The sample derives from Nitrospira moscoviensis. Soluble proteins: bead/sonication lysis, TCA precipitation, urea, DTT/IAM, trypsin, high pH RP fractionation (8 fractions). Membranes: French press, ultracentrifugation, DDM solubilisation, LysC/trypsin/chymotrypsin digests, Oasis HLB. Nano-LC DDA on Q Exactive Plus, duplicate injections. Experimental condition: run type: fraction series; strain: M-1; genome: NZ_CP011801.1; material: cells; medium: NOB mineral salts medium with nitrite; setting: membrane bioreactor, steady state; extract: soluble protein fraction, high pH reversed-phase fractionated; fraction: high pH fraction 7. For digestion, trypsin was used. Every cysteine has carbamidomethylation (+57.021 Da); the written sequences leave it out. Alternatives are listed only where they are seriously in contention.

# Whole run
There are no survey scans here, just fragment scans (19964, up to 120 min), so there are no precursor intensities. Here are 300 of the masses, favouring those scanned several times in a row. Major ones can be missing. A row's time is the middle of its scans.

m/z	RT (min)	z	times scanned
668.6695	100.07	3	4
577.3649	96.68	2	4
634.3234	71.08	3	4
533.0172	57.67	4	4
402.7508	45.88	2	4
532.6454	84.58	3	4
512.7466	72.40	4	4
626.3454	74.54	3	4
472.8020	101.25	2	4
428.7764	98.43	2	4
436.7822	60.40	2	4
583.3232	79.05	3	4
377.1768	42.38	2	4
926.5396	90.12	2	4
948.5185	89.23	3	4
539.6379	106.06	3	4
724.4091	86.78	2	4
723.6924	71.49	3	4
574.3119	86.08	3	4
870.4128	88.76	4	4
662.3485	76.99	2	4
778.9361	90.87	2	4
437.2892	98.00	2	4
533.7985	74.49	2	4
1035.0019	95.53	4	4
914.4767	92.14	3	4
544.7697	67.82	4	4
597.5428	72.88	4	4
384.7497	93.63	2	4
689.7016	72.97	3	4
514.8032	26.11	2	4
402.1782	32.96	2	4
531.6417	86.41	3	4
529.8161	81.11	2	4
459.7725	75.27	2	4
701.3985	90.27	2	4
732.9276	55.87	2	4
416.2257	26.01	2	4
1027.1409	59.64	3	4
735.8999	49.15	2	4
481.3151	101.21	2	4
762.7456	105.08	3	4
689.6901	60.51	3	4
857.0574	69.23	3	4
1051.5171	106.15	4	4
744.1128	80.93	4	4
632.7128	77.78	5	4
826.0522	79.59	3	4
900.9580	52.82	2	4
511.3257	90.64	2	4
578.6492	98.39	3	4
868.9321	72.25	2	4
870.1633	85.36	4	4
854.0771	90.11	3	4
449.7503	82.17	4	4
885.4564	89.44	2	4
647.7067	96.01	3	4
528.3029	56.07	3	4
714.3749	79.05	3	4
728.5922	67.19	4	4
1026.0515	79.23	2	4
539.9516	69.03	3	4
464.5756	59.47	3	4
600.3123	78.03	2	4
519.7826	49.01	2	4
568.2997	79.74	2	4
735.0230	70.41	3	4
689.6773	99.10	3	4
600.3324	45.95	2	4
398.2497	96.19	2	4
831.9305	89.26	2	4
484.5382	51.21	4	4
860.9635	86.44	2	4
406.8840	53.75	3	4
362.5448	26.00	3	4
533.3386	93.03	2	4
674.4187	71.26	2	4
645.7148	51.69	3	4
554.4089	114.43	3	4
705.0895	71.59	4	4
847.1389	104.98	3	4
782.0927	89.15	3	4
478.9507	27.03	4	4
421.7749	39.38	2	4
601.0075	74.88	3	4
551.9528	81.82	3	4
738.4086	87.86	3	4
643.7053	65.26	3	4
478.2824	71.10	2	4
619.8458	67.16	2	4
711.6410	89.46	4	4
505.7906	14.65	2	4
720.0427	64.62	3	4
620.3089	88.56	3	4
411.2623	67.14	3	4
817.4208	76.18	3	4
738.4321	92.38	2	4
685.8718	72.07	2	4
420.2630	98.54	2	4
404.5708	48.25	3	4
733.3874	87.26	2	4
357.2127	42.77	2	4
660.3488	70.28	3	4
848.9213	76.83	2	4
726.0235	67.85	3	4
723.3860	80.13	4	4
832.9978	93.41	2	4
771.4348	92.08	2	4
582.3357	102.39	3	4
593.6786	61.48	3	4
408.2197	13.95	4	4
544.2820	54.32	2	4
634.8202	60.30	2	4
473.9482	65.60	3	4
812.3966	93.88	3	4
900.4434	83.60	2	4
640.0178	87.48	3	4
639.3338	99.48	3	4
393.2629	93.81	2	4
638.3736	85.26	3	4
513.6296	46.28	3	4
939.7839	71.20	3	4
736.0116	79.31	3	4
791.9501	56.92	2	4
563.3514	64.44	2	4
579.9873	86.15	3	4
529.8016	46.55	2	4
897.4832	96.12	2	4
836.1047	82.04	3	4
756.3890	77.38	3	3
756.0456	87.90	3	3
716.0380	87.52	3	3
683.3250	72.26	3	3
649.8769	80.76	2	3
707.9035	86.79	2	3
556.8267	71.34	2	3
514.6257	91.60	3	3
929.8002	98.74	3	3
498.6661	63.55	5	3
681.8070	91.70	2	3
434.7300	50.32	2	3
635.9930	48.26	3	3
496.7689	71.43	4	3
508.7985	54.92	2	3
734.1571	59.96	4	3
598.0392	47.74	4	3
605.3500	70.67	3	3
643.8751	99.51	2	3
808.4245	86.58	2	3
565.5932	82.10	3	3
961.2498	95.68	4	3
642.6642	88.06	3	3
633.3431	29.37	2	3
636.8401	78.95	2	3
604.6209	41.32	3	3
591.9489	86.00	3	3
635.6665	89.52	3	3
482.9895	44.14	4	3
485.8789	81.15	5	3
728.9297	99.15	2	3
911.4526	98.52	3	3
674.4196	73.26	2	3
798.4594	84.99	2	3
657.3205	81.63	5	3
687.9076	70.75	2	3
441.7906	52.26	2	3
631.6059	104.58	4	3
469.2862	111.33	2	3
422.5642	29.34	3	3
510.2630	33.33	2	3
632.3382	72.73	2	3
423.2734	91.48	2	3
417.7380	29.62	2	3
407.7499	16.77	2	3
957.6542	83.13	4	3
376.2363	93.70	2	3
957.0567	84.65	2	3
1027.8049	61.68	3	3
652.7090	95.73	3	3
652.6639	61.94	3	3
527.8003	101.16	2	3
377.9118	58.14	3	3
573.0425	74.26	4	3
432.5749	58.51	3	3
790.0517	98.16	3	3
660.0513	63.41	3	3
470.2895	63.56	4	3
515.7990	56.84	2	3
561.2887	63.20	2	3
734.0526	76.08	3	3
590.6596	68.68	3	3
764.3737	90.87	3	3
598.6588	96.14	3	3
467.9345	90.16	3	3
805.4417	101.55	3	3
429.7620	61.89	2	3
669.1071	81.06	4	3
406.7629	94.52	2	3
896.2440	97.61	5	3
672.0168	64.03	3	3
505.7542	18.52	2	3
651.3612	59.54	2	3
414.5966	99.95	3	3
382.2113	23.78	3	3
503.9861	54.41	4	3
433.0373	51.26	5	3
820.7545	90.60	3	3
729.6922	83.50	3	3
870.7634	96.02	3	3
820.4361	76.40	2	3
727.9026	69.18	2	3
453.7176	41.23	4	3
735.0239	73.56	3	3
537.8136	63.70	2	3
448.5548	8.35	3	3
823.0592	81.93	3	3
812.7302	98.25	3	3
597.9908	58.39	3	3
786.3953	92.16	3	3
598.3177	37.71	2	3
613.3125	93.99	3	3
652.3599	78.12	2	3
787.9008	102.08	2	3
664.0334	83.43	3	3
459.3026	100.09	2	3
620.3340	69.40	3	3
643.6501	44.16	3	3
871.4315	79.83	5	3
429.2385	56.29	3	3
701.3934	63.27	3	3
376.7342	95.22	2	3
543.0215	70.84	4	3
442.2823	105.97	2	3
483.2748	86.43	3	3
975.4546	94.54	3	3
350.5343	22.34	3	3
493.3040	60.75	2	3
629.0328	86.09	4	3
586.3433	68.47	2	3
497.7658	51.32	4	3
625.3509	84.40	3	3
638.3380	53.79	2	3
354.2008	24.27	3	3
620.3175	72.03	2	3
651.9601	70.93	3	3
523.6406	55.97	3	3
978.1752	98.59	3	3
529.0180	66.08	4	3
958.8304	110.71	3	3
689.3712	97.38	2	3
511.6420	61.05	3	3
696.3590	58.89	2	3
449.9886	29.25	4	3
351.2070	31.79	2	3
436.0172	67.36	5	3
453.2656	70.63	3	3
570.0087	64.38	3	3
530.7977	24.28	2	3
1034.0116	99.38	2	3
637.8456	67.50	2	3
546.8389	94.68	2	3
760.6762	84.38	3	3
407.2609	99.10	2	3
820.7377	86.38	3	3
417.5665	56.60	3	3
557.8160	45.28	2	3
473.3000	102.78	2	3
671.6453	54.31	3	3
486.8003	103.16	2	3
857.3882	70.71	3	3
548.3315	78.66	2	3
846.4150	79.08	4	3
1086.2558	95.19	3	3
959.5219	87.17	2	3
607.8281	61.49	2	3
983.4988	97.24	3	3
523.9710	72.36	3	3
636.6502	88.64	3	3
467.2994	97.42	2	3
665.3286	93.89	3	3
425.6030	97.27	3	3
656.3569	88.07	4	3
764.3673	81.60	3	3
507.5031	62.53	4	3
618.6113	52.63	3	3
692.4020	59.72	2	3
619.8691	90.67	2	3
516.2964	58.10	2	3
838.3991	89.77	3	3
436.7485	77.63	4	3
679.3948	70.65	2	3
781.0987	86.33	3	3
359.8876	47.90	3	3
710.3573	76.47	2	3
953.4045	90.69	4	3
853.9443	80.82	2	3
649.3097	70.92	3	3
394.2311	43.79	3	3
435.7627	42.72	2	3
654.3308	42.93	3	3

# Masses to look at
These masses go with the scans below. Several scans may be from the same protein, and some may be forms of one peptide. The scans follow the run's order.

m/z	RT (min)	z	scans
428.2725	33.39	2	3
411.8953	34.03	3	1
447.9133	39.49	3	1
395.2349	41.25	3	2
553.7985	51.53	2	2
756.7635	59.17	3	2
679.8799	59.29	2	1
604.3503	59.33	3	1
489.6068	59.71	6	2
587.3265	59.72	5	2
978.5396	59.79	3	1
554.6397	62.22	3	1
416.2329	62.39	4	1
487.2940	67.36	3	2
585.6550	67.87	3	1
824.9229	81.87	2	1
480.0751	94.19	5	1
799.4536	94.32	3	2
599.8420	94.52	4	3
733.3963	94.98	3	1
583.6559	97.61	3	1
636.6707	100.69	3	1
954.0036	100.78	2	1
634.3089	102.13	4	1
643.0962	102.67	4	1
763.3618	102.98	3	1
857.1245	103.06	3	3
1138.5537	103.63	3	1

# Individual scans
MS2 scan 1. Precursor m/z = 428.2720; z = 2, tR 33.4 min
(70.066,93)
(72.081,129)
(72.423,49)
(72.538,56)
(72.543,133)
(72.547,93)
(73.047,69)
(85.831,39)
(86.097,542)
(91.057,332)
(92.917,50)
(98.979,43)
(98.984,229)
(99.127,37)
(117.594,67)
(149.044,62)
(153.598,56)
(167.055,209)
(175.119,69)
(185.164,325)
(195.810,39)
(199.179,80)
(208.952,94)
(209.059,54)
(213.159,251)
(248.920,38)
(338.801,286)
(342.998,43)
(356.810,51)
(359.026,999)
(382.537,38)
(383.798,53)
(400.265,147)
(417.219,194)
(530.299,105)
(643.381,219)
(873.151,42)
Ions assigned:
mz,ion
175.119,y1 +R
417.219,y5
530.299,y6 +I
643.381,y7 +L
213.159,b2 +IV
185.164,a2
72.081,imm(V)
86.097,imm(L/I)
Sequence: IVLIGGGAR - 99%
Source protein: Adenosylcobinamide kinase (cobP, A0A0K2GAN4)

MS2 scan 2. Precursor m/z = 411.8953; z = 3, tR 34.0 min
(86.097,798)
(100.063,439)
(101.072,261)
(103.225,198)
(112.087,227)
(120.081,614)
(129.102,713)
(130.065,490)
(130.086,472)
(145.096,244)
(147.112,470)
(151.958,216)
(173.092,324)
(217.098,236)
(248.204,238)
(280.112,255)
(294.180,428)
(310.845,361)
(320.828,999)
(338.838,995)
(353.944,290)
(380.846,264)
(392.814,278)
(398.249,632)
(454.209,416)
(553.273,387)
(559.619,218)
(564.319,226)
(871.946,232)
Ions assigned:
mz,ion
147.112,y1 +K
294.180,y2 +F
454.209,y3 +C
553.273,y4 +V
398.249,b3 +LRQ
129.102,y1-H2O
130.086,y1-NH3
564.319,b5-H2O
86.097,imm(L/I)
101.072,imm(Q)
112.087,imm(R-NH3)
120.081,imm(F)
Sequence: LRQPSVVCFK - 99%
Source protein: TniQ domain-containing protein (NITMOv2_0117, A0A0K2G7H6)

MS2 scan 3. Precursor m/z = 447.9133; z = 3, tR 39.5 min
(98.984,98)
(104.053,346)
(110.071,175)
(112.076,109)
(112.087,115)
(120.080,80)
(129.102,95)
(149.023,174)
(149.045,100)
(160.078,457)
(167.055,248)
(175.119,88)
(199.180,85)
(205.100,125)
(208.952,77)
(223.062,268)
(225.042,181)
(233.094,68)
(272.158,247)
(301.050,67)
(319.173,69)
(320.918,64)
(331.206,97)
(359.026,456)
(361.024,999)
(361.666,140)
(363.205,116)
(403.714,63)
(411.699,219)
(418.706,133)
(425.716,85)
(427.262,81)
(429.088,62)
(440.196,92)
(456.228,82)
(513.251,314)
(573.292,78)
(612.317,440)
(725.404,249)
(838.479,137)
Ions assigned:
mz,ion
175.119,y1 +R
319.173,y3 +GS
456.228,y4 +H
513.251,y5 +G
612.317,y6 +V
725.404,y7 +I
363.205,y7++
838.479,y8 +L
233.094,b2 +MT
205.100,a2
272.158,int(TGL)
104.053,imm(M)
110.071,imm(H)
112.087,imm(R-NH3)
Sequence: MTTGLLIVGHGSR - 99%
Source protein: Sirohydrochlorin cobaltochelatase (cbiX, A0A0K2GAX3)

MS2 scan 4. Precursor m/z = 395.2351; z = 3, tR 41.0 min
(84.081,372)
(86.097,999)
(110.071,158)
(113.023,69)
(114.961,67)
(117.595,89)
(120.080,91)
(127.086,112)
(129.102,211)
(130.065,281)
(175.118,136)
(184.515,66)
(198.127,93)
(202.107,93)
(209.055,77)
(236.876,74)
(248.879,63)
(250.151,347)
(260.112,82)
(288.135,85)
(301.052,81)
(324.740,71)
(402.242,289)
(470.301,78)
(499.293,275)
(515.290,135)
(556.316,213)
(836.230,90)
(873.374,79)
Ions assigned:
mz,ion
175.118,y1 +R
402.242,y4 +GGI
499.293,y5 +P
250.151,y5++
556.316,y6 +G
515.290,b4
288.135,int(TW)
84.081,imm(K-NH3)
86.097,imm(L/I)
Sequence: KVTWIGPGGIR - 99%
Source protein: TniQ domain-containing protein (NITMOv2_0117, A0A0K2G7H6)

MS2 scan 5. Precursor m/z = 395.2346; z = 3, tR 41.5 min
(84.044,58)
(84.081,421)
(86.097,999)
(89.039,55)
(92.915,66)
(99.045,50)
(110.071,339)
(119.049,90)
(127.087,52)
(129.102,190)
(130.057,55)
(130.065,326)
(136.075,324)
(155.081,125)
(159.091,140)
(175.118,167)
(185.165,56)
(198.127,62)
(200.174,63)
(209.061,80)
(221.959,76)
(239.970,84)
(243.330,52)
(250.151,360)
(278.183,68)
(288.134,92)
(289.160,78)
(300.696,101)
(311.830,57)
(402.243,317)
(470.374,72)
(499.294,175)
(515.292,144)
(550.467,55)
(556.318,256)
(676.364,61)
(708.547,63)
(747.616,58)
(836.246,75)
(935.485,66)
The same precursor as scan 4 and at about the same time. Shared peaks include that scan's b4, y1, y4, y5, y5++ and y6.
Ions assigned:
mz,ion
175.118,y1 +R
402.243,y4 +GGI
499.294,y5 +P
250.151,y5++
556.318,y6 +G
515.292,b4
200.174,a2
127.087,int(GP-CO)
155.081,int(GP)
288.134,int(TW)
84.081,imm(K-NH3)
86.097,imm(L/I)
159.091,imm(W)
Sequence: KVTWIGPGGIR - 99%
Source protein: TniQ domain-containing protein (NITMOv2_0117, A0A0K2G7H6)

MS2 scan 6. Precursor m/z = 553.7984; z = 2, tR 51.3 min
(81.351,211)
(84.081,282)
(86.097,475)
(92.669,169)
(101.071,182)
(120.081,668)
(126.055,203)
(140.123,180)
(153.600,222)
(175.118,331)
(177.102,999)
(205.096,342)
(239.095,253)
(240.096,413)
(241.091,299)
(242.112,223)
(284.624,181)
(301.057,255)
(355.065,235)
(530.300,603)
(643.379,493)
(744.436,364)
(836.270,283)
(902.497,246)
Ions assigned:
mz,ion
175.118,y1 +R
530.300,y5
643.379,y6 +I
744.436,y7 +T
902.497,y9 +GT
205.096,b2 +GF
177.102,a2
86.097,imm(L/I)
120.081,imm(F)
Sequence: GFGTTIGNALR - 99%
Source protein: DNA-directed RNA polymerase subunit alpha (rpoA, A0A0K2G9L2)

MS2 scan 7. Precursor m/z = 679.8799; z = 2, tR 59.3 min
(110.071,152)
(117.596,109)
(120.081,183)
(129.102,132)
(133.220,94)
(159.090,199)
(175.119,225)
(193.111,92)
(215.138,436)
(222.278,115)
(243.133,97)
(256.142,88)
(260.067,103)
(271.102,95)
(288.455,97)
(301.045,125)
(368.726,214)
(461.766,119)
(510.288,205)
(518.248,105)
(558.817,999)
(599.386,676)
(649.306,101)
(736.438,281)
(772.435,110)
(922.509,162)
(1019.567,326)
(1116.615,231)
Ions assigned:
mz,ion
175.119,y1 +R
599.386,y5
736.438,y6 +H
368.726,y6++
922.509,y7 +W
461.766,y7++
1019.567,y8 +P
510.288,y8++
1116.615,y9 +P
558.817,y9++
243.133,b2 +EL
215.138,a2
518.248,int(PPWH)
110.071,imm(H)
159.090,imm(W)
Sequence: ELPPWHPLTIR - 99%
Source protein: TniQ domain-containing protein (NITMOv2_0117, A0A0K2G7H6)

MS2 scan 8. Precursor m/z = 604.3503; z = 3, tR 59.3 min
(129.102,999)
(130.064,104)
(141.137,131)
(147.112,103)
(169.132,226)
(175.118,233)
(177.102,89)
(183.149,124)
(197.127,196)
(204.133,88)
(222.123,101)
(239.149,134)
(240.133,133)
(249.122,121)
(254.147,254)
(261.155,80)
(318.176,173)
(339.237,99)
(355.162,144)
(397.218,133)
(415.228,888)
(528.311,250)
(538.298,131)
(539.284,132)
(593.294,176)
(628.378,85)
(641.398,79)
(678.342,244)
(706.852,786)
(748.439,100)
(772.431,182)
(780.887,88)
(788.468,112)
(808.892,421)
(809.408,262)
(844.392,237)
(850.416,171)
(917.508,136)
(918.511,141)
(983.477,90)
Ions assigned:
mz,ion
147.112,y1 +K
204.133,y2 +G
261.155,y3 +G
318.176,y4 +G
415.228,y5 +P
528.311,y6 +L
641.398,y7 +I
788.468,y8 +F
917.508,y9 +E
628.378,y12++ +PLK
129.102,y1-H2O
239.149,b2-H2O
240.133,b2-NH3
355.162,b3-NH3
538.298,b5-H2O
539.284,b5-NH3
748.439,b7-H2O
339.237,int(PLK)
918.511,y9 iso1
Sequence: QKDLAPLKEFILPGGGK - 99%
Source protein: Corrinoid adenosyltransferase (yvqK, A0A0K2GBC6)

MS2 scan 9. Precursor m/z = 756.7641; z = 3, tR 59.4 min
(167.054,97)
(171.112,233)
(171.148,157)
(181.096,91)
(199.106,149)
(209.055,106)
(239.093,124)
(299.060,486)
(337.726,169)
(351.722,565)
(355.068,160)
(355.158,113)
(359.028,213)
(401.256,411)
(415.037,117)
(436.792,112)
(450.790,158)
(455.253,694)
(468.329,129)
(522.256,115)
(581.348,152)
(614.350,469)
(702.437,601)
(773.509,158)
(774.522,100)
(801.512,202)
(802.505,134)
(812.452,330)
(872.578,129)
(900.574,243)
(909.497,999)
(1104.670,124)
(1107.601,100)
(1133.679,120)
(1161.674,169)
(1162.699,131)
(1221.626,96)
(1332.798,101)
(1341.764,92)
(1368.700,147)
Ions assigned:
mz,ion
614.350,y5
812.452,y7 +PT
909.497,y8 +P
455.253,y8++
1107.601,y10 +PT
1221.626,y12 +GG
1368.700,y13 +F
468.329,b4
702.437,b6 +PH
351.722,b6++
801.512,b7 +V
401.256,b7++
900.574,b8 +V
450.790,b8++
1104.670,b10 +FG
1161.674,b11 +G
581.348,b11++
1341.764,b13-H2O
171.148,a2
773.509,a7
872.578,a8
171.112,int(PT-CO)
181.096,int(PT-H2O)
199.106,int(PT)
355.158,int(PEQ)
522.256,int(PPTPE)
Sequence: VVLRPHVVFGGPTPPTPEQLK - 99%
Source protein: OsmC family protein (NITMOv2_0455, A0A0K2G7D7)

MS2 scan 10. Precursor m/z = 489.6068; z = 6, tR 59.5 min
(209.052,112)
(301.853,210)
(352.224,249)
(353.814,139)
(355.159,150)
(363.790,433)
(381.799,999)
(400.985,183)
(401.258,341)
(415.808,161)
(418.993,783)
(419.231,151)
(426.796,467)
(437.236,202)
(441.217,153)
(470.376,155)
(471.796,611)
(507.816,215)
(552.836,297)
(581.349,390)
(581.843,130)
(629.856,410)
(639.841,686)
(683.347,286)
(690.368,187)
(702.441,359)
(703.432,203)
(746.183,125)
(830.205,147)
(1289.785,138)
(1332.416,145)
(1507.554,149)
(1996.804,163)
Relative to scan 9, this peptide measures about 664.33 Da heavier. Recurring here: that scan's b6, b7++ and b11++.
Ions assigned:
mz,ion
441.217,y3 +HER
683.347,y5 +EL
639.841,y10++
690.368,y11++ +T
702.441,b6
401.258,b7++ +V
552.836,b10++ +VFG
581.349,b11++ +G
355.159,int(PEQ)
Sequence: VVLRPHVVFGGPTPPTPEQLKELHER - 90%
Source protein: OsmC family protein (NITMOv2_0455, A0A0K2G7D7)

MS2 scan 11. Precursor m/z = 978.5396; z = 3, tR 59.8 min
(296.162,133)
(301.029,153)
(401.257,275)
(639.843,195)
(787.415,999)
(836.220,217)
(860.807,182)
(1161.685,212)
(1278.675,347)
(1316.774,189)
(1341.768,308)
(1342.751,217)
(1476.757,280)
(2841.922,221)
Ions assigned:
mz,ion
1278.675,y10
639.843,y10++
1476.757,y12 +PT
787.415,y13++ +P
401.257,b7++
1161.685,b11
1341.768,b13-H2O
1342.751,b13-NH3
Sequence: VVLRPHVVFGGPTPPTPEQLKELHER selected as M+1 - 60%
Source protein: OsmC family protein (NITMOv2_0455, A0A0K2G7D7), if the peptide is right

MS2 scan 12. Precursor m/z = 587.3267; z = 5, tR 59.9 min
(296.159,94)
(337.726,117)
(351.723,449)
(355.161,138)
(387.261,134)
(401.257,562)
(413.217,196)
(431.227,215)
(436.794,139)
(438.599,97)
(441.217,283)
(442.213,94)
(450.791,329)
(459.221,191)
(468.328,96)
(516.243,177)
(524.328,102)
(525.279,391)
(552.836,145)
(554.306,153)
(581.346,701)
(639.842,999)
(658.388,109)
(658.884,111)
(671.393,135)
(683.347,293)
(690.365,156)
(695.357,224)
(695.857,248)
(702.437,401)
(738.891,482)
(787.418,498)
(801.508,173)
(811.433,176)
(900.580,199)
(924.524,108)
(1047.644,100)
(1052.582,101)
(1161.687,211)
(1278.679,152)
Same neutral mass as scan 10, at another charge and at about the same time. Recurring here: that scan's b6, b7++, b10++, b11++, y3, y5, y10++ and y11++.
Ions assigned:
mz,ion
441.217,y3 +HER
554.306,y4 +L
683.347,y5 +E
811.433,y6 +K
924.524,y7 +L
1052.582,y8 +Q
1278.679,y10 +PE
639.842,y10++
690.365,y11++ +T
738.891,y12++ +P
787.418,y13++ +P
525.279,y13+++
468.328,b4
702.437,b6 +PH
351.723,b6++
801.508,b7 +V
401.257,b7++
900.580,b8 +V
450.791,b8++
1047.644,b9 +F
524.328,b9++
552.836,b10++ +G
1161.687,b11 +G
581.346,b11++
671.393,b13-H2O++
296.159,int(PTP)
355.161,int(PEQ)
Sequence: VVLRPHVVFGGPTPPTPEQLKELHER - 99%
Source protein: OsmC family protein (NITMOv2_0455, A0A0K2G7D7)

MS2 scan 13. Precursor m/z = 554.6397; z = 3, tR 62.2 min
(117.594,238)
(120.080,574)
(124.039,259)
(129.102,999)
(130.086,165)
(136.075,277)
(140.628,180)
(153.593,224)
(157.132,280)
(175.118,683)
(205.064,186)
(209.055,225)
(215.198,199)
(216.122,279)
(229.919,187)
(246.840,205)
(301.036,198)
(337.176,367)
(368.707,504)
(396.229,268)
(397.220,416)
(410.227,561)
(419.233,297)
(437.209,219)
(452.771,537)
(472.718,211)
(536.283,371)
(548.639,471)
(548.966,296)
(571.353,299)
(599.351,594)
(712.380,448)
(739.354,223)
Ions assigned:
mz,ion
175.118,y1 +R
712.380,y5
599.351,b5
368.707,b6++ +H
419.233,b7++ +T
410.227,b7-H2O++
571.353,a5
548.639,parent-H2O+++
548.966,parent-NH3+++
120.080,imm(F)
136.075,imm(Y)
Sequence: RLISEHTLLNFYR - 90%
Source protein: TniQ domain-containing protein (NITMOv2_0117, A0A0K2G7H6)

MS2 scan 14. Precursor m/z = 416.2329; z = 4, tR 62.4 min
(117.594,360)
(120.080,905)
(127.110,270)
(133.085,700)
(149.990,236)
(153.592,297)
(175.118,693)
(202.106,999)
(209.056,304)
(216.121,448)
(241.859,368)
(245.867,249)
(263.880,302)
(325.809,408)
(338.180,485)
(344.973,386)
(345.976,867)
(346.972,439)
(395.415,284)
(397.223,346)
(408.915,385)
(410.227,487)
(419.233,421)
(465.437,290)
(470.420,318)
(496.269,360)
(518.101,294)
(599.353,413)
The same neutral mass as scan 13, in a different charge state and at about the same time. Recurring here: that scan's b5, b7++ and y1.
Ions assigned:
mz,ion
175.118,y1 +R
338.180,y2 +Y
599.353,b5
419.233,b7++ +HT
410.227,b7-H2O++
120.080,imm(F)
Sequence: RLISEHTLLNFYR - 90%
Source protein: TniQ domain-containing protein (NITMOv2_0117, A0A0K2G7H6)

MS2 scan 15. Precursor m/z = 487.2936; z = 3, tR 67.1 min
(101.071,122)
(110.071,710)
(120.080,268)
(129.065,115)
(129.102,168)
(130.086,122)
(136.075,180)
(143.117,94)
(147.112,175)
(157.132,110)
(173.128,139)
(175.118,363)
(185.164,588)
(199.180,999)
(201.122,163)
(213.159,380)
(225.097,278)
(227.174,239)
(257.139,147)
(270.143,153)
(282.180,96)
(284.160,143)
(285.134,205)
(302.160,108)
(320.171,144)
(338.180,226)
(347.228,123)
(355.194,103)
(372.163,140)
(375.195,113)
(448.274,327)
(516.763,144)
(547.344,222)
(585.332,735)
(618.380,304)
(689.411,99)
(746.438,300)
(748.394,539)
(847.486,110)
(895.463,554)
Ions assigned:
mz,ion
147.112,y1 +K
347.228,y3 +TV
448.274,y4 +T
547.344,y5 +V
618.380,y6 +A
689.411,y7 +A
746.438,y8 +G
847.486,y9 +T
213.159,b2 +VL
129.102,y1-H2O
130.086,y1-NH3
185.164,a2
Sequence: VLLSSLTGAAVTTVK - 99%
Source protein: DNA-directed RNA polymerase subunit alpha (rpoA, A0A0K2G9L2)
Another precursor seems to contribute: LILSHFYPLAER/3 at m/z 486.94, with y1 175.118, b2 227.174, y3 375.195, y5 585.332, y6 748.394, y7 895.463

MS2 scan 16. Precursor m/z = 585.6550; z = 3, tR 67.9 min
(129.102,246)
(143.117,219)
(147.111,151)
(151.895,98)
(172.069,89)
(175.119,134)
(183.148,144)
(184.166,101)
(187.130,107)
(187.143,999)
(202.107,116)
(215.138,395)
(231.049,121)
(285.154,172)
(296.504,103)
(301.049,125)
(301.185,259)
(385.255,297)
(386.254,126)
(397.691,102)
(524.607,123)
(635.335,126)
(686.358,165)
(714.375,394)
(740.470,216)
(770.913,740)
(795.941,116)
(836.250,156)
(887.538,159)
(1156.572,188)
Ions assigned:
mz,ion
175.119,y1 +R
385.255,y3 +LP
686.358,y5 +WD
635.335,y11++
714.375,y13++ +GT
770.913,y14++ +L
215.138,b2 +TL
187.143,a2
Sequence: TLLGTSSGPVRWDLPR - 90%
Source protein: TniQ domain-containing protein (NITMOv2_0117, A0A0K2G7H6)
Another precursor seems to contribute: NGLFGAIVVGPK/2 at m/z 586.34, with y1 147.111, b2 172.069, b3 285.154, y3 301.185, y8 740.470, y9 887.538

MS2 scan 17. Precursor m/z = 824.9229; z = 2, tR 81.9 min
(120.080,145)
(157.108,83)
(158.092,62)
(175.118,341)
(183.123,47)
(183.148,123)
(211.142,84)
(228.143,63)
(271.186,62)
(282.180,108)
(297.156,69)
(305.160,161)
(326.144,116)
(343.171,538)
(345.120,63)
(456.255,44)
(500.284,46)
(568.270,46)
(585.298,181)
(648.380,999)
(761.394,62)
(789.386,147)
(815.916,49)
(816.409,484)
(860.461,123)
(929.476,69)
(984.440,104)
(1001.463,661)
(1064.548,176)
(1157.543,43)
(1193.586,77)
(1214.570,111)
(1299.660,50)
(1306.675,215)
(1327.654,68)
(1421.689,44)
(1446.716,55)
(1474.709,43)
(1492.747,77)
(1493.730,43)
Ions assigned:
mz,ion
175.118,y1 +R
648.380,y6
860.461,y8 +PD
1064.548,y10 +GF
1193.586,y11 +E
1306.675,y12 +I
1421.689,y13 +D
1492.747,y14 +A
228.143,b2 +RA
343.171,b3 +D
456.255,b4 +I
585.298,b5 +E
789.386,b7 +GF
1001.463,b9 +PD
1157.543,b11 +VG
1214.570,b12 +G
1327.654,b13 +L
1474.709,b14 +F
157.108,y1-H2O
158.092,y1-NH3
305.160,y2-NH3
326.144,b3-NH3
568.270,b5-NH3
984.440,b9-NH3
761.394,a7
1299.660,a13
815.916,parent-H2O++
816.409,parent-NH3++
120.080,imm(F)
Sequence: RADIEGFPDVGGLFR - 99%
Source protein: Rubrerythrin (rbr, A0A0K2GF07)

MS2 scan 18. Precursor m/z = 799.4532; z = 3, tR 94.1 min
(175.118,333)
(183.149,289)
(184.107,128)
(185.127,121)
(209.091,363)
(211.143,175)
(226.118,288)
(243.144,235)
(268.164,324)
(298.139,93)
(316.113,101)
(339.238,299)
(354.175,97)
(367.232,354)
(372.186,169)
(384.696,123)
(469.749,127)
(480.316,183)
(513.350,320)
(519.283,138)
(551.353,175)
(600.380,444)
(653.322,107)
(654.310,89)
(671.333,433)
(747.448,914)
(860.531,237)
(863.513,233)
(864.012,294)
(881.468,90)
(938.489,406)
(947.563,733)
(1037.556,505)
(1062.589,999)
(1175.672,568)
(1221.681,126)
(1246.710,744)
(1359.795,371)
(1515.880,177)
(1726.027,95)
Ions assigned:
mz,ion
175.118,y1 +R
513.350,y4 +PIK
600.380,y5 +S
747.448,y6 +F
860.531,y7 +I
947.563,y8 +S
1062.589,y9 +D
1175.672,y10 +I
1246.710,y11 +A
1359.795,y12 +I
1515.880,y14 +GV
1726.027,y16 +PI
863.513,y16++
243.144,b2 +NK
372.186,b3 +E
671.333,b6 +EGL
384.696,b7++ +P
881.468,b8 +I
938.489,b9 +G
469.749,b9++
1037.556,b10 +V
519.283,b10++
1221.681,b12 +IA
226.118,b2-NH3
354.175,b3-H2O
653.322,b6-H2O
654.310,b6-NH3
183.149,int(LP-CO)
185.127,int(IA)
211.143,int(LP)
268.164,int(GLP)
316.113,int(EEG)
339.238,int(PIK)
367.232,int(PIGV)
480.316,int(PIGVI)
551.353,int(PIGVIA)
864.012,y16++ iso1
Sequence: NKEEGLPIGVIAIDSIFSPIKR - 99%
Source protein: DNA-directed RNA polymerase subunit alpha (rpoA, A0A0K2G9L2)

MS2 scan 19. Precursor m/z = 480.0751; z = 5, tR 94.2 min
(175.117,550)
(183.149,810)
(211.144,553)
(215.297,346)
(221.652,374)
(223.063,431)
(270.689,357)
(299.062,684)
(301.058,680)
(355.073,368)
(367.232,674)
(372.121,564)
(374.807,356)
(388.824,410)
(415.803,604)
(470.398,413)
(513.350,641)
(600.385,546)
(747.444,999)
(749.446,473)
Same neutral mass as scan 18, in a different charge state and at about the same time. The peaks in common include that scan's y1, y4, y5 and y6.
Ions assigned:
mz,ion
175.117,y1 +R
513.350,y4 +PIK
600.385,y5 +S
747.444,y6 +F
749.446,y14-H2O++
367.232,int(PIGV)
Sequence: NKEEGLPIGVIAIDSIFSPIKR - 60%
Source protein: DNA-directed RNA polymerase subunit alpha (rpoA, A0A0K2G9L2), if the peptide is right

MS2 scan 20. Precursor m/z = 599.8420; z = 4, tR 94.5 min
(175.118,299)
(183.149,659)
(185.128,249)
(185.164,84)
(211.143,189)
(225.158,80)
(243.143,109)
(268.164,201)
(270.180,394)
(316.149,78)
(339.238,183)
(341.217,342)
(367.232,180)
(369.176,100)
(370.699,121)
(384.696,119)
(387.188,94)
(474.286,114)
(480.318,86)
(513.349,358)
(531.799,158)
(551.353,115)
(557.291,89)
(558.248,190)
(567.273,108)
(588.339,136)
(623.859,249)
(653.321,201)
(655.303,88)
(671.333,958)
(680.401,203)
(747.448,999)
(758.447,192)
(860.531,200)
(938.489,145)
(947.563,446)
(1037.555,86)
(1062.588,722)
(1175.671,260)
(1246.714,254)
Same neutral mass as scan 18, at another charge and at about the same time. The peaks in common include that scan's y1, y4, y6, y7, y8, y9, y10 and y11.
Ions assigned:
mz,ion
175.118,y1 +R
513.349,y4 +PIK
747.448,y6 +FS
860.531,y7 +I
947.563,y8 +S
474.286,y8++
1062.588,y9 +D
531.799,y9++
1175.671,y10 +I
588.339,y10++
1246.714,y11 +A
623.859,y11++
680.401,y12++ +I
758.447,y14++ +GV
243.143,b2 +NK
558.248,b5 +EEG
671.333,b6 +L
384.696,b7++ +P
938.489,b9 +IG
1037.555,b10 +V
653.321,b6-H2O
183.149,int(LP-CO)
185.128,int(IA)
211.143,int(LP)
268.164,int(GLP)
270.180,int(IGV)
316.149,int(IDS)
339.238,int(PIK)
341.217,int(GVIA)
367.232,int(PIGV)
369.176,int(KEE-H2O)
387.188,int(KEE)
480.318,int(PIGVI)
551.353,int(PIGVIA)
Sequence: NKEEGLPIGVIAIDSIFSPIKR - 99%
Source protein: DNA-directed RNA polymerase subunit alpha (rpoA, A0A0K2G9L2)

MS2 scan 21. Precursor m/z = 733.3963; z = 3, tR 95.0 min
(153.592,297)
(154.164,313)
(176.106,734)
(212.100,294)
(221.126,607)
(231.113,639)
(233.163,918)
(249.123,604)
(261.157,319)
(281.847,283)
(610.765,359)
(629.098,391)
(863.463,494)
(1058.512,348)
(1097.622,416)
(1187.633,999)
Ions assigned:
mz,ion
863.463,y7
1187.633,y10 +PNL
249.123,b2 +FT
231.113,b2-H2O
221.126,a2
Sequence: FTVANALGVHPNLVELAFER selected as M+1 - 60%
Source protein: Sirohydrochlorin cobaltochelatase (cbiX, A0A0K2GAX3), if the peptide is right

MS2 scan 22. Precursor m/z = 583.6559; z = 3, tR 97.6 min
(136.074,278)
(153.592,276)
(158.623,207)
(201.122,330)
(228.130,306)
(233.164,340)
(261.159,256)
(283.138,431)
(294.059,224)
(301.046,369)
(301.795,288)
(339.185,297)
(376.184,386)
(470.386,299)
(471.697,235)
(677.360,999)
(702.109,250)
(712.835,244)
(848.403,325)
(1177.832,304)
Ions assigned:
mz,ion
677.360,y6
339.185,y6++
261.159,b2 +LF
376.184,b3 +D
233.164,a2
283.138,int(PGQ)
Sequence: LFDIGGILATAPGQTFK - 60%
Source protein: Corrinoid adenosyltransferase (yvqK, A0A0K2GBC6), if the peptide is right

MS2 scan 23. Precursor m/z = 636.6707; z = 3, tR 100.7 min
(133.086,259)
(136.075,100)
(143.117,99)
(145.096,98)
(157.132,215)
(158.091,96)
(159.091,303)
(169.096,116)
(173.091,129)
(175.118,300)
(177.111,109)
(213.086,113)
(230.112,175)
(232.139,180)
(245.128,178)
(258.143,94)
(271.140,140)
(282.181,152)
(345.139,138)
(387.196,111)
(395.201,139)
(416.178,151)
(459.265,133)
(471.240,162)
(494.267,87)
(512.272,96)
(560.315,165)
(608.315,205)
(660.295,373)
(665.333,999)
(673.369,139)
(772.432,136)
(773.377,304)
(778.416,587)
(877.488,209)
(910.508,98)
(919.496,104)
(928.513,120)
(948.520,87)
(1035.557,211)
Ions assigned:
mz,ion
175.118,y1 +R
232.139,y2 +G
395.201,y3 +Y
494.267,y4 +V
608.315,y5 +N
665.333,y6 +G
778.416,y7 +L
877.488,y8 +V
948.520,y9 +A
1035.557,y10 +S
230.112,b2 +TQ
345.139,b3 +D
416.178,b4 +A
660.295,b6 +PF
773.377,b7 +I
158.091,y1-NH3
213.086,b2-NH3
169.096,int(AP)
245.128,int(PF)
258.143,int(VSA)
271.140,int(GNV)
136.075,imm(Y)
Sequence: TQDAPFIVSAVLGNVYGR selected as M+1 - 99%
Source protein: Aminopeptidase (NITMOv2_0271, A0A0K2G701)

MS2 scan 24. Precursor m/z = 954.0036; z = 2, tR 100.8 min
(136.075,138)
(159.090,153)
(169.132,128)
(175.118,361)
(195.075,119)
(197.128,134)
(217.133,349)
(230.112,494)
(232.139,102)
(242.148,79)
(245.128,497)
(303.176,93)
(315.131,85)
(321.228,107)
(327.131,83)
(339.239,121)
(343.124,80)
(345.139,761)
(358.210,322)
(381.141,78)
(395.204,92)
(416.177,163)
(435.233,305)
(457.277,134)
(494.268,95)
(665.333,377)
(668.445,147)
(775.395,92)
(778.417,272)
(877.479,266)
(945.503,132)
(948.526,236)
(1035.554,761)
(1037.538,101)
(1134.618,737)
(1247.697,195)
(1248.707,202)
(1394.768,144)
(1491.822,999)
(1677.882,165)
Ions assigned:
mz,ion
175.118,y1 +R
232.139,y2 +G
395.204,y3 +Y
494.268,y4 +V
665.333,y6 +GN
778.417,y7 +L
877.479,y8 +V
948.526,y9 +A
1035.554,y10 +S
1134.618,y11 +V
1247.697,y12 +I
1394.768,y13 +F
1491.822,y14 +P
1677.882,y16 +DA
230.112,b2 +TQ
345.139,b3 +D
416.177,b4 +A
327.131,b3-H2O
217.133,int(PF-CO)
245.128,int(PF)
315.131,int(QDA)
358.210,int(PFI)
457.277,int(PFIV)
136.075,imm(Y)
1248.707,y12 iso1
Sequence: TQDAPFIVSAVLGNVYGR - 99%
Source protein: Aminopeptidase (NITMOv2_0271, A0A0K2G701)

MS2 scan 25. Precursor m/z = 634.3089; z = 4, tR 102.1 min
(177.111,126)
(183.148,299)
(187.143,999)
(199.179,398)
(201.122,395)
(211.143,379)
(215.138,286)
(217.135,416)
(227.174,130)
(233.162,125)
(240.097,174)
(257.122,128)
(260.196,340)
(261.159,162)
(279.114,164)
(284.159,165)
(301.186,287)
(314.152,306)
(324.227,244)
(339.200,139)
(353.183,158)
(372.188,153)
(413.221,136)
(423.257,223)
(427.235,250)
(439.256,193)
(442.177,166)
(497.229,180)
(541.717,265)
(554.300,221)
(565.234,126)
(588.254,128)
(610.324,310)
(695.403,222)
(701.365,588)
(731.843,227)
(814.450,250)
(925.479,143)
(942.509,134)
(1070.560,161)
Ions assigned: -
Sequence: unassigned

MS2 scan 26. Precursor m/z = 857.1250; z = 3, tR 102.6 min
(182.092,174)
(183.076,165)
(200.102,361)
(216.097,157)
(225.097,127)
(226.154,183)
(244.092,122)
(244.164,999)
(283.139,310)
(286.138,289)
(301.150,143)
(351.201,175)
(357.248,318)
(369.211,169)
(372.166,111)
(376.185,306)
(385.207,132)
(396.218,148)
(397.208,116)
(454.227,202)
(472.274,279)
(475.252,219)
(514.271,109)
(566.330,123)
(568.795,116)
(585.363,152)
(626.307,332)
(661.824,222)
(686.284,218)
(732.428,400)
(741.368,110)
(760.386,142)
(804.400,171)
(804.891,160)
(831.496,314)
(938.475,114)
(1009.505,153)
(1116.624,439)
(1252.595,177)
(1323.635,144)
Ions assigned:
mz,ion
244.164,y2 +PK
357.248,y3 +L
472.274,y4 +D
585.363,y5 +L
732.428,y6 +F
831.496,y7 +V
1116.624,y10 +GDI
200.102,b2 +QA
301.150,b3 +T
226.154,y2-H2O
182.092,b2-H2O
183.076,b2-NH3
283.139,b3-H2O
396.218,b4-H2O
397.208,b4-NH3
454.227,b5-NH3
566.330,b6-H2O
938.475,b9-NH3
1009.505,b10-NH3
568.795,b11-H2O++
1252.595,b12-NH3
626.307,b12-H2O++
1323.635,b13-NH3
661.824,b13-H2O++
216.097,int(QD-CO)
225.097,int(SH)
244.092,int(QD)
286.138,int(LGD)
372.166,int(SHF)
376.185,int(FLD)
385.207,int(GDIV)
475.252,int(DIVF)
Sequence: QATIGISHFAQDALGDIVFLDLPK - 90%
Source protein: Glycine cleavage system H protein (gcvH, A0A0K2GBJ0)

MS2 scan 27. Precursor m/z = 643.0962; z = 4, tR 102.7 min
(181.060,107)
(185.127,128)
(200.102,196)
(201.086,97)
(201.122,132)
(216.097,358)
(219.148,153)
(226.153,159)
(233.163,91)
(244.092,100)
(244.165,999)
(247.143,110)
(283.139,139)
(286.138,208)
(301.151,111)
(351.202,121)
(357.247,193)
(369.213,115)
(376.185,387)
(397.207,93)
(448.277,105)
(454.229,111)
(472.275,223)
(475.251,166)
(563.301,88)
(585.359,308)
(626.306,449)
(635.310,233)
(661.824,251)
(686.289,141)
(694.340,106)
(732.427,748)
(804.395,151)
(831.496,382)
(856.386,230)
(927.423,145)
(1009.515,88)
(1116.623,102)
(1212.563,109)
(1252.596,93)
Same neutral mass as scan 26, at another charge and at about the same time. Shared peaks include that scan's b3, y2, y3, y4, y5, y6, y7 and y10.
Ions assigned:
mz,ion
244.165,y2 +PK
357.247,y3 +L
472.275,y4 +D
585.359,y5 +L
732.427,y6 +F
831.496,y7 +V
1116.623,y10 +GDI
200.102,b2 +QA
301.151,b3 +T
635.310,b12++
226.153,y2-H2O
283.139,b3-H2O
397.207,b4-NH3
454.229,b5-NH3
1009.515,b10-NH3
1252.596,b12-NH3
626.306,b12-H2O++
661.824,b13-H2O++
804.395,b16-H2O++
185.127,int(AL)
201.122,int(IS)
216.097,int(QD-CO)
219.148,int(VF-CO)
244.092,int(QD)
247.143,int(VF)
286.138,int(LGD)
376.185,int(FLD)
475.251,int(DIVF)
Sequence: QATIGISHFAQDALGDIVFLDLPK - 90%
Source protein: Glycine cleavage system H protein (gcvH, A0A0K2GBJ0)

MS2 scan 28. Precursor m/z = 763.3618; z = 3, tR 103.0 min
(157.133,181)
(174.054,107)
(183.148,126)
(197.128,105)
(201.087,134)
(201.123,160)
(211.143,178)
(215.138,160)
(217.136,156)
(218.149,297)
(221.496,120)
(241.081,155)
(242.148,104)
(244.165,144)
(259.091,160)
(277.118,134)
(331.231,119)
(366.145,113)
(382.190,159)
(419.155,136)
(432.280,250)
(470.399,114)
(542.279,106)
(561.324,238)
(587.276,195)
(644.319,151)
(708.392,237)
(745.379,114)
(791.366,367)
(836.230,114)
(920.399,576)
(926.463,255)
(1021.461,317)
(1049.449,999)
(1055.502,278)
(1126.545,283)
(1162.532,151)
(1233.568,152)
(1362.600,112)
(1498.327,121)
Ions assigned:
mz,ion
218.149,y2 +AK
331.231,y3 +L
432.280,y4 +T
561.324,y5 +E
708.392,y6 +F
926.463,y7 +W[Dioxidation]
1055.502,y8 +E
1126.545,y9 +A
587.276,b5
791.366,b7 +GF
920.399,b8 +E
1049.449,b9 +E
1162.532,b10 +L
1233.568,b11 +A
1362.600,b12 +E
201.123,y2-NH3
1021.461,a9
197.128,int(TL-H2O)
201.087,int(AE)
215.138,int(TL)
241.081,int(EE-H2O)
259.091,int(EE)
277.118,int(FE)
366.145,int(W[Dioxidation]F)
419.155,int(AEW[Dioxidation])
Sequence: TAREEGFEELAEW[Dioxidation]FETLAK - 90%
Source protein: Rubrerythrin (rbr, A0A0K2GF07)

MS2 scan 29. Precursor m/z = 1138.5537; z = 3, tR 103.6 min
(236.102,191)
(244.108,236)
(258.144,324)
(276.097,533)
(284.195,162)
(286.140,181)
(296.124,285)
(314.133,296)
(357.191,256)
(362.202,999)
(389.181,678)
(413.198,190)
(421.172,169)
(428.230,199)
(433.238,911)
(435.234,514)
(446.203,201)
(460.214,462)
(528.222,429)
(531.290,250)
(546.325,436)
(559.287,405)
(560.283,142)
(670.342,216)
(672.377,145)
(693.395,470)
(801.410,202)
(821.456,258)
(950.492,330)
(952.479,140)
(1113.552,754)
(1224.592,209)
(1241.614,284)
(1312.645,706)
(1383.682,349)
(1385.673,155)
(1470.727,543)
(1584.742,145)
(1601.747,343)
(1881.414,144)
Ions assigned:
mz,ion
362.202,y3 +SQK
433.238,y4 +A
546.325,y5 +L
693.395,y6 +F
821.456,y7 +Q
950.492,y8 +E
1113.552,y9 +Y
1241.614,y10 +Q
1312.645,y11 +A
1383.682,y12 +A
1470.727,y13 +S
1601.747,y14 +M
276.097,b2 +GW[Dioxidation]
389.181,b3 +I
460.214,b4 +A
559.287,b5 +V
672.377,b6 +I
801.410,b7 +E
258.144,y2-NH3
1224.592,y10-NH3
1584.742,y14-NH3
531.290,a5
284.195,int(IAV)
286.140,int(DGL)
296.124,int(PSE-H2O)
314.133,int(PSE)
421.172,int(QYE)
Sequence: GW[Dioxidation]IAVIELSNPSEVDGLMSAAQYEQFLASQK - 85%
Source protein: Glycine cleavage system H protein (gcvH, A0A0K2GBJ0)

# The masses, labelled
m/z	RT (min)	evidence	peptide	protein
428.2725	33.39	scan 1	IVLIGGGAR	cobP
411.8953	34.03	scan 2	LRQPSVVCFK	TniQ domain-containing protein (A0A0K2G7H6)
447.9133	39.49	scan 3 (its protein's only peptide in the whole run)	MTTGLLIVGHGSR	cbiX (rests on one peptide)
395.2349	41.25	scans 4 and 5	KVTWIGPGGIR	TniQ domain-containing protein (A0A0K2G7H6)
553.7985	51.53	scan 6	GFGTTIGNALR	rpoA
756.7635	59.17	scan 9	VVLRPHVVFGGPTPPTPEQLK	OsmC family protein (A0A0K2G7D7)
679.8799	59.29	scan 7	ELPPWHPLTIR	TniQ domain-containing protein (A0A0K2G7H6)
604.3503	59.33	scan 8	QKDLAPLKEFILPGGGK	yvqK
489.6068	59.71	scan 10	VVLRPHVVFGGPTPPTPEQLKELHER	OsmC family protein (A0A0K2G7D7)
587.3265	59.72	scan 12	VVLRPHVVFGGPTPPTPEQLKELHER	OsmC family protein (A0A0K2G7D7)
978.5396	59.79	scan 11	VVLRPHVVFGGPTPPTPEQLKELHER selected as M+1 (uncertain)	OsmC family protein (A0A0K2G7D7), if the peptide is right
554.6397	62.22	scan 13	RLISEHTLLNFYR	TniQ domain-containing protein (A0A0K2G7H6)
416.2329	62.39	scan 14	RLISEHTLLNFYR	TniQ domain-containing protein (A0A0K2G7H6)
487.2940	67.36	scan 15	VLLSSLTGAAVTTVK	rpoA
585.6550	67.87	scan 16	TLLGTSSGPVRWDLPR	TniQ domain-containing protein (A0A0K2G7H6)
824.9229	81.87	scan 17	RADIEGFPDVGGLFR	rbr
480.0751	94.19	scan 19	NKEEGLPIGVIAIDSIFSPIKR (uncertain)	rpoA, if the peptide is right
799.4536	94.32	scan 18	NKEEGLPIGVIAIDSIFSPIKR	rpoA
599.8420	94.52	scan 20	NKEEGLPIGVIAIDSIFSPIKR	rpoA
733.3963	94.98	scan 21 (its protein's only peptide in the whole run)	FTVANALGVHPNLVELAFER selected as M+1 (uncertain)	cbiX, if the peptide is right (rests on one peptide)
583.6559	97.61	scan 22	LFDIGGILATAPGQTFK (uncertain)	yvqK, if the peptide is right
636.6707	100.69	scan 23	TQDAPFIVSAVLGNVYGR selected as M+1	Aminopeptidase (A0A0K2G701)
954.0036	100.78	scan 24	TQDAPFIVSAVLGNVYGR	Aminopeptidase (A0A0K2G701)
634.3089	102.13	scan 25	unknown	-
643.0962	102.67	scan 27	QATIGISHFAQDALGDIVFLDLPK	gcvH
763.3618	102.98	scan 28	TAREEGFEELAEW[Dioxidation]FETLAK	rbr
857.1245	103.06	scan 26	QATIGISHFAQDALGDIVFLDLPK	gcvH
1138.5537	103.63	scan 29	GW[Dioxidation]IAVIELSNPSEVDGLMSAAQYEQFLASQK	gcvH

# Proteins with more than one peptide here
- Scans 2, 4, 5, 7, 13, 14 and 16: 5 peptides of TniQ domain-containing protein (NITMOv2_0117, A0A0K2G7H6). These scans cover residues 30-55, 63-86 and 258-268 of its 378 residues.
- Scans 6, 15, 18 and 20: 3 peptides of DNA-directed RNA polymerase subunit alpha (rpoA, A0A0K2G9L2). These scans cover residues 36-46, 48-62 and 159-180 of its 332 residues. Scan 19 may belong here too.
- Scans 9, 10 and 12: 2 peptides of OsmC family protein (NITMOv2_0455, A0A0K2G7D7). These scans cover residues 104-129 of its 148 residues. Scan 11 may belong here too.
- Scans 17 and 28: 2 peptides of Rubrerythrin (rbr, A0A0K2GF07). These scans cover residues 34-48 and 105-123 of its 141 residues.
- Scans 26, 27 and 29: 2 peptides of Glycine cleavage system H protein (gcvH, A0A0K2GBJ0). These scans cover residues 21-44 and 97-127 of its 129 residues.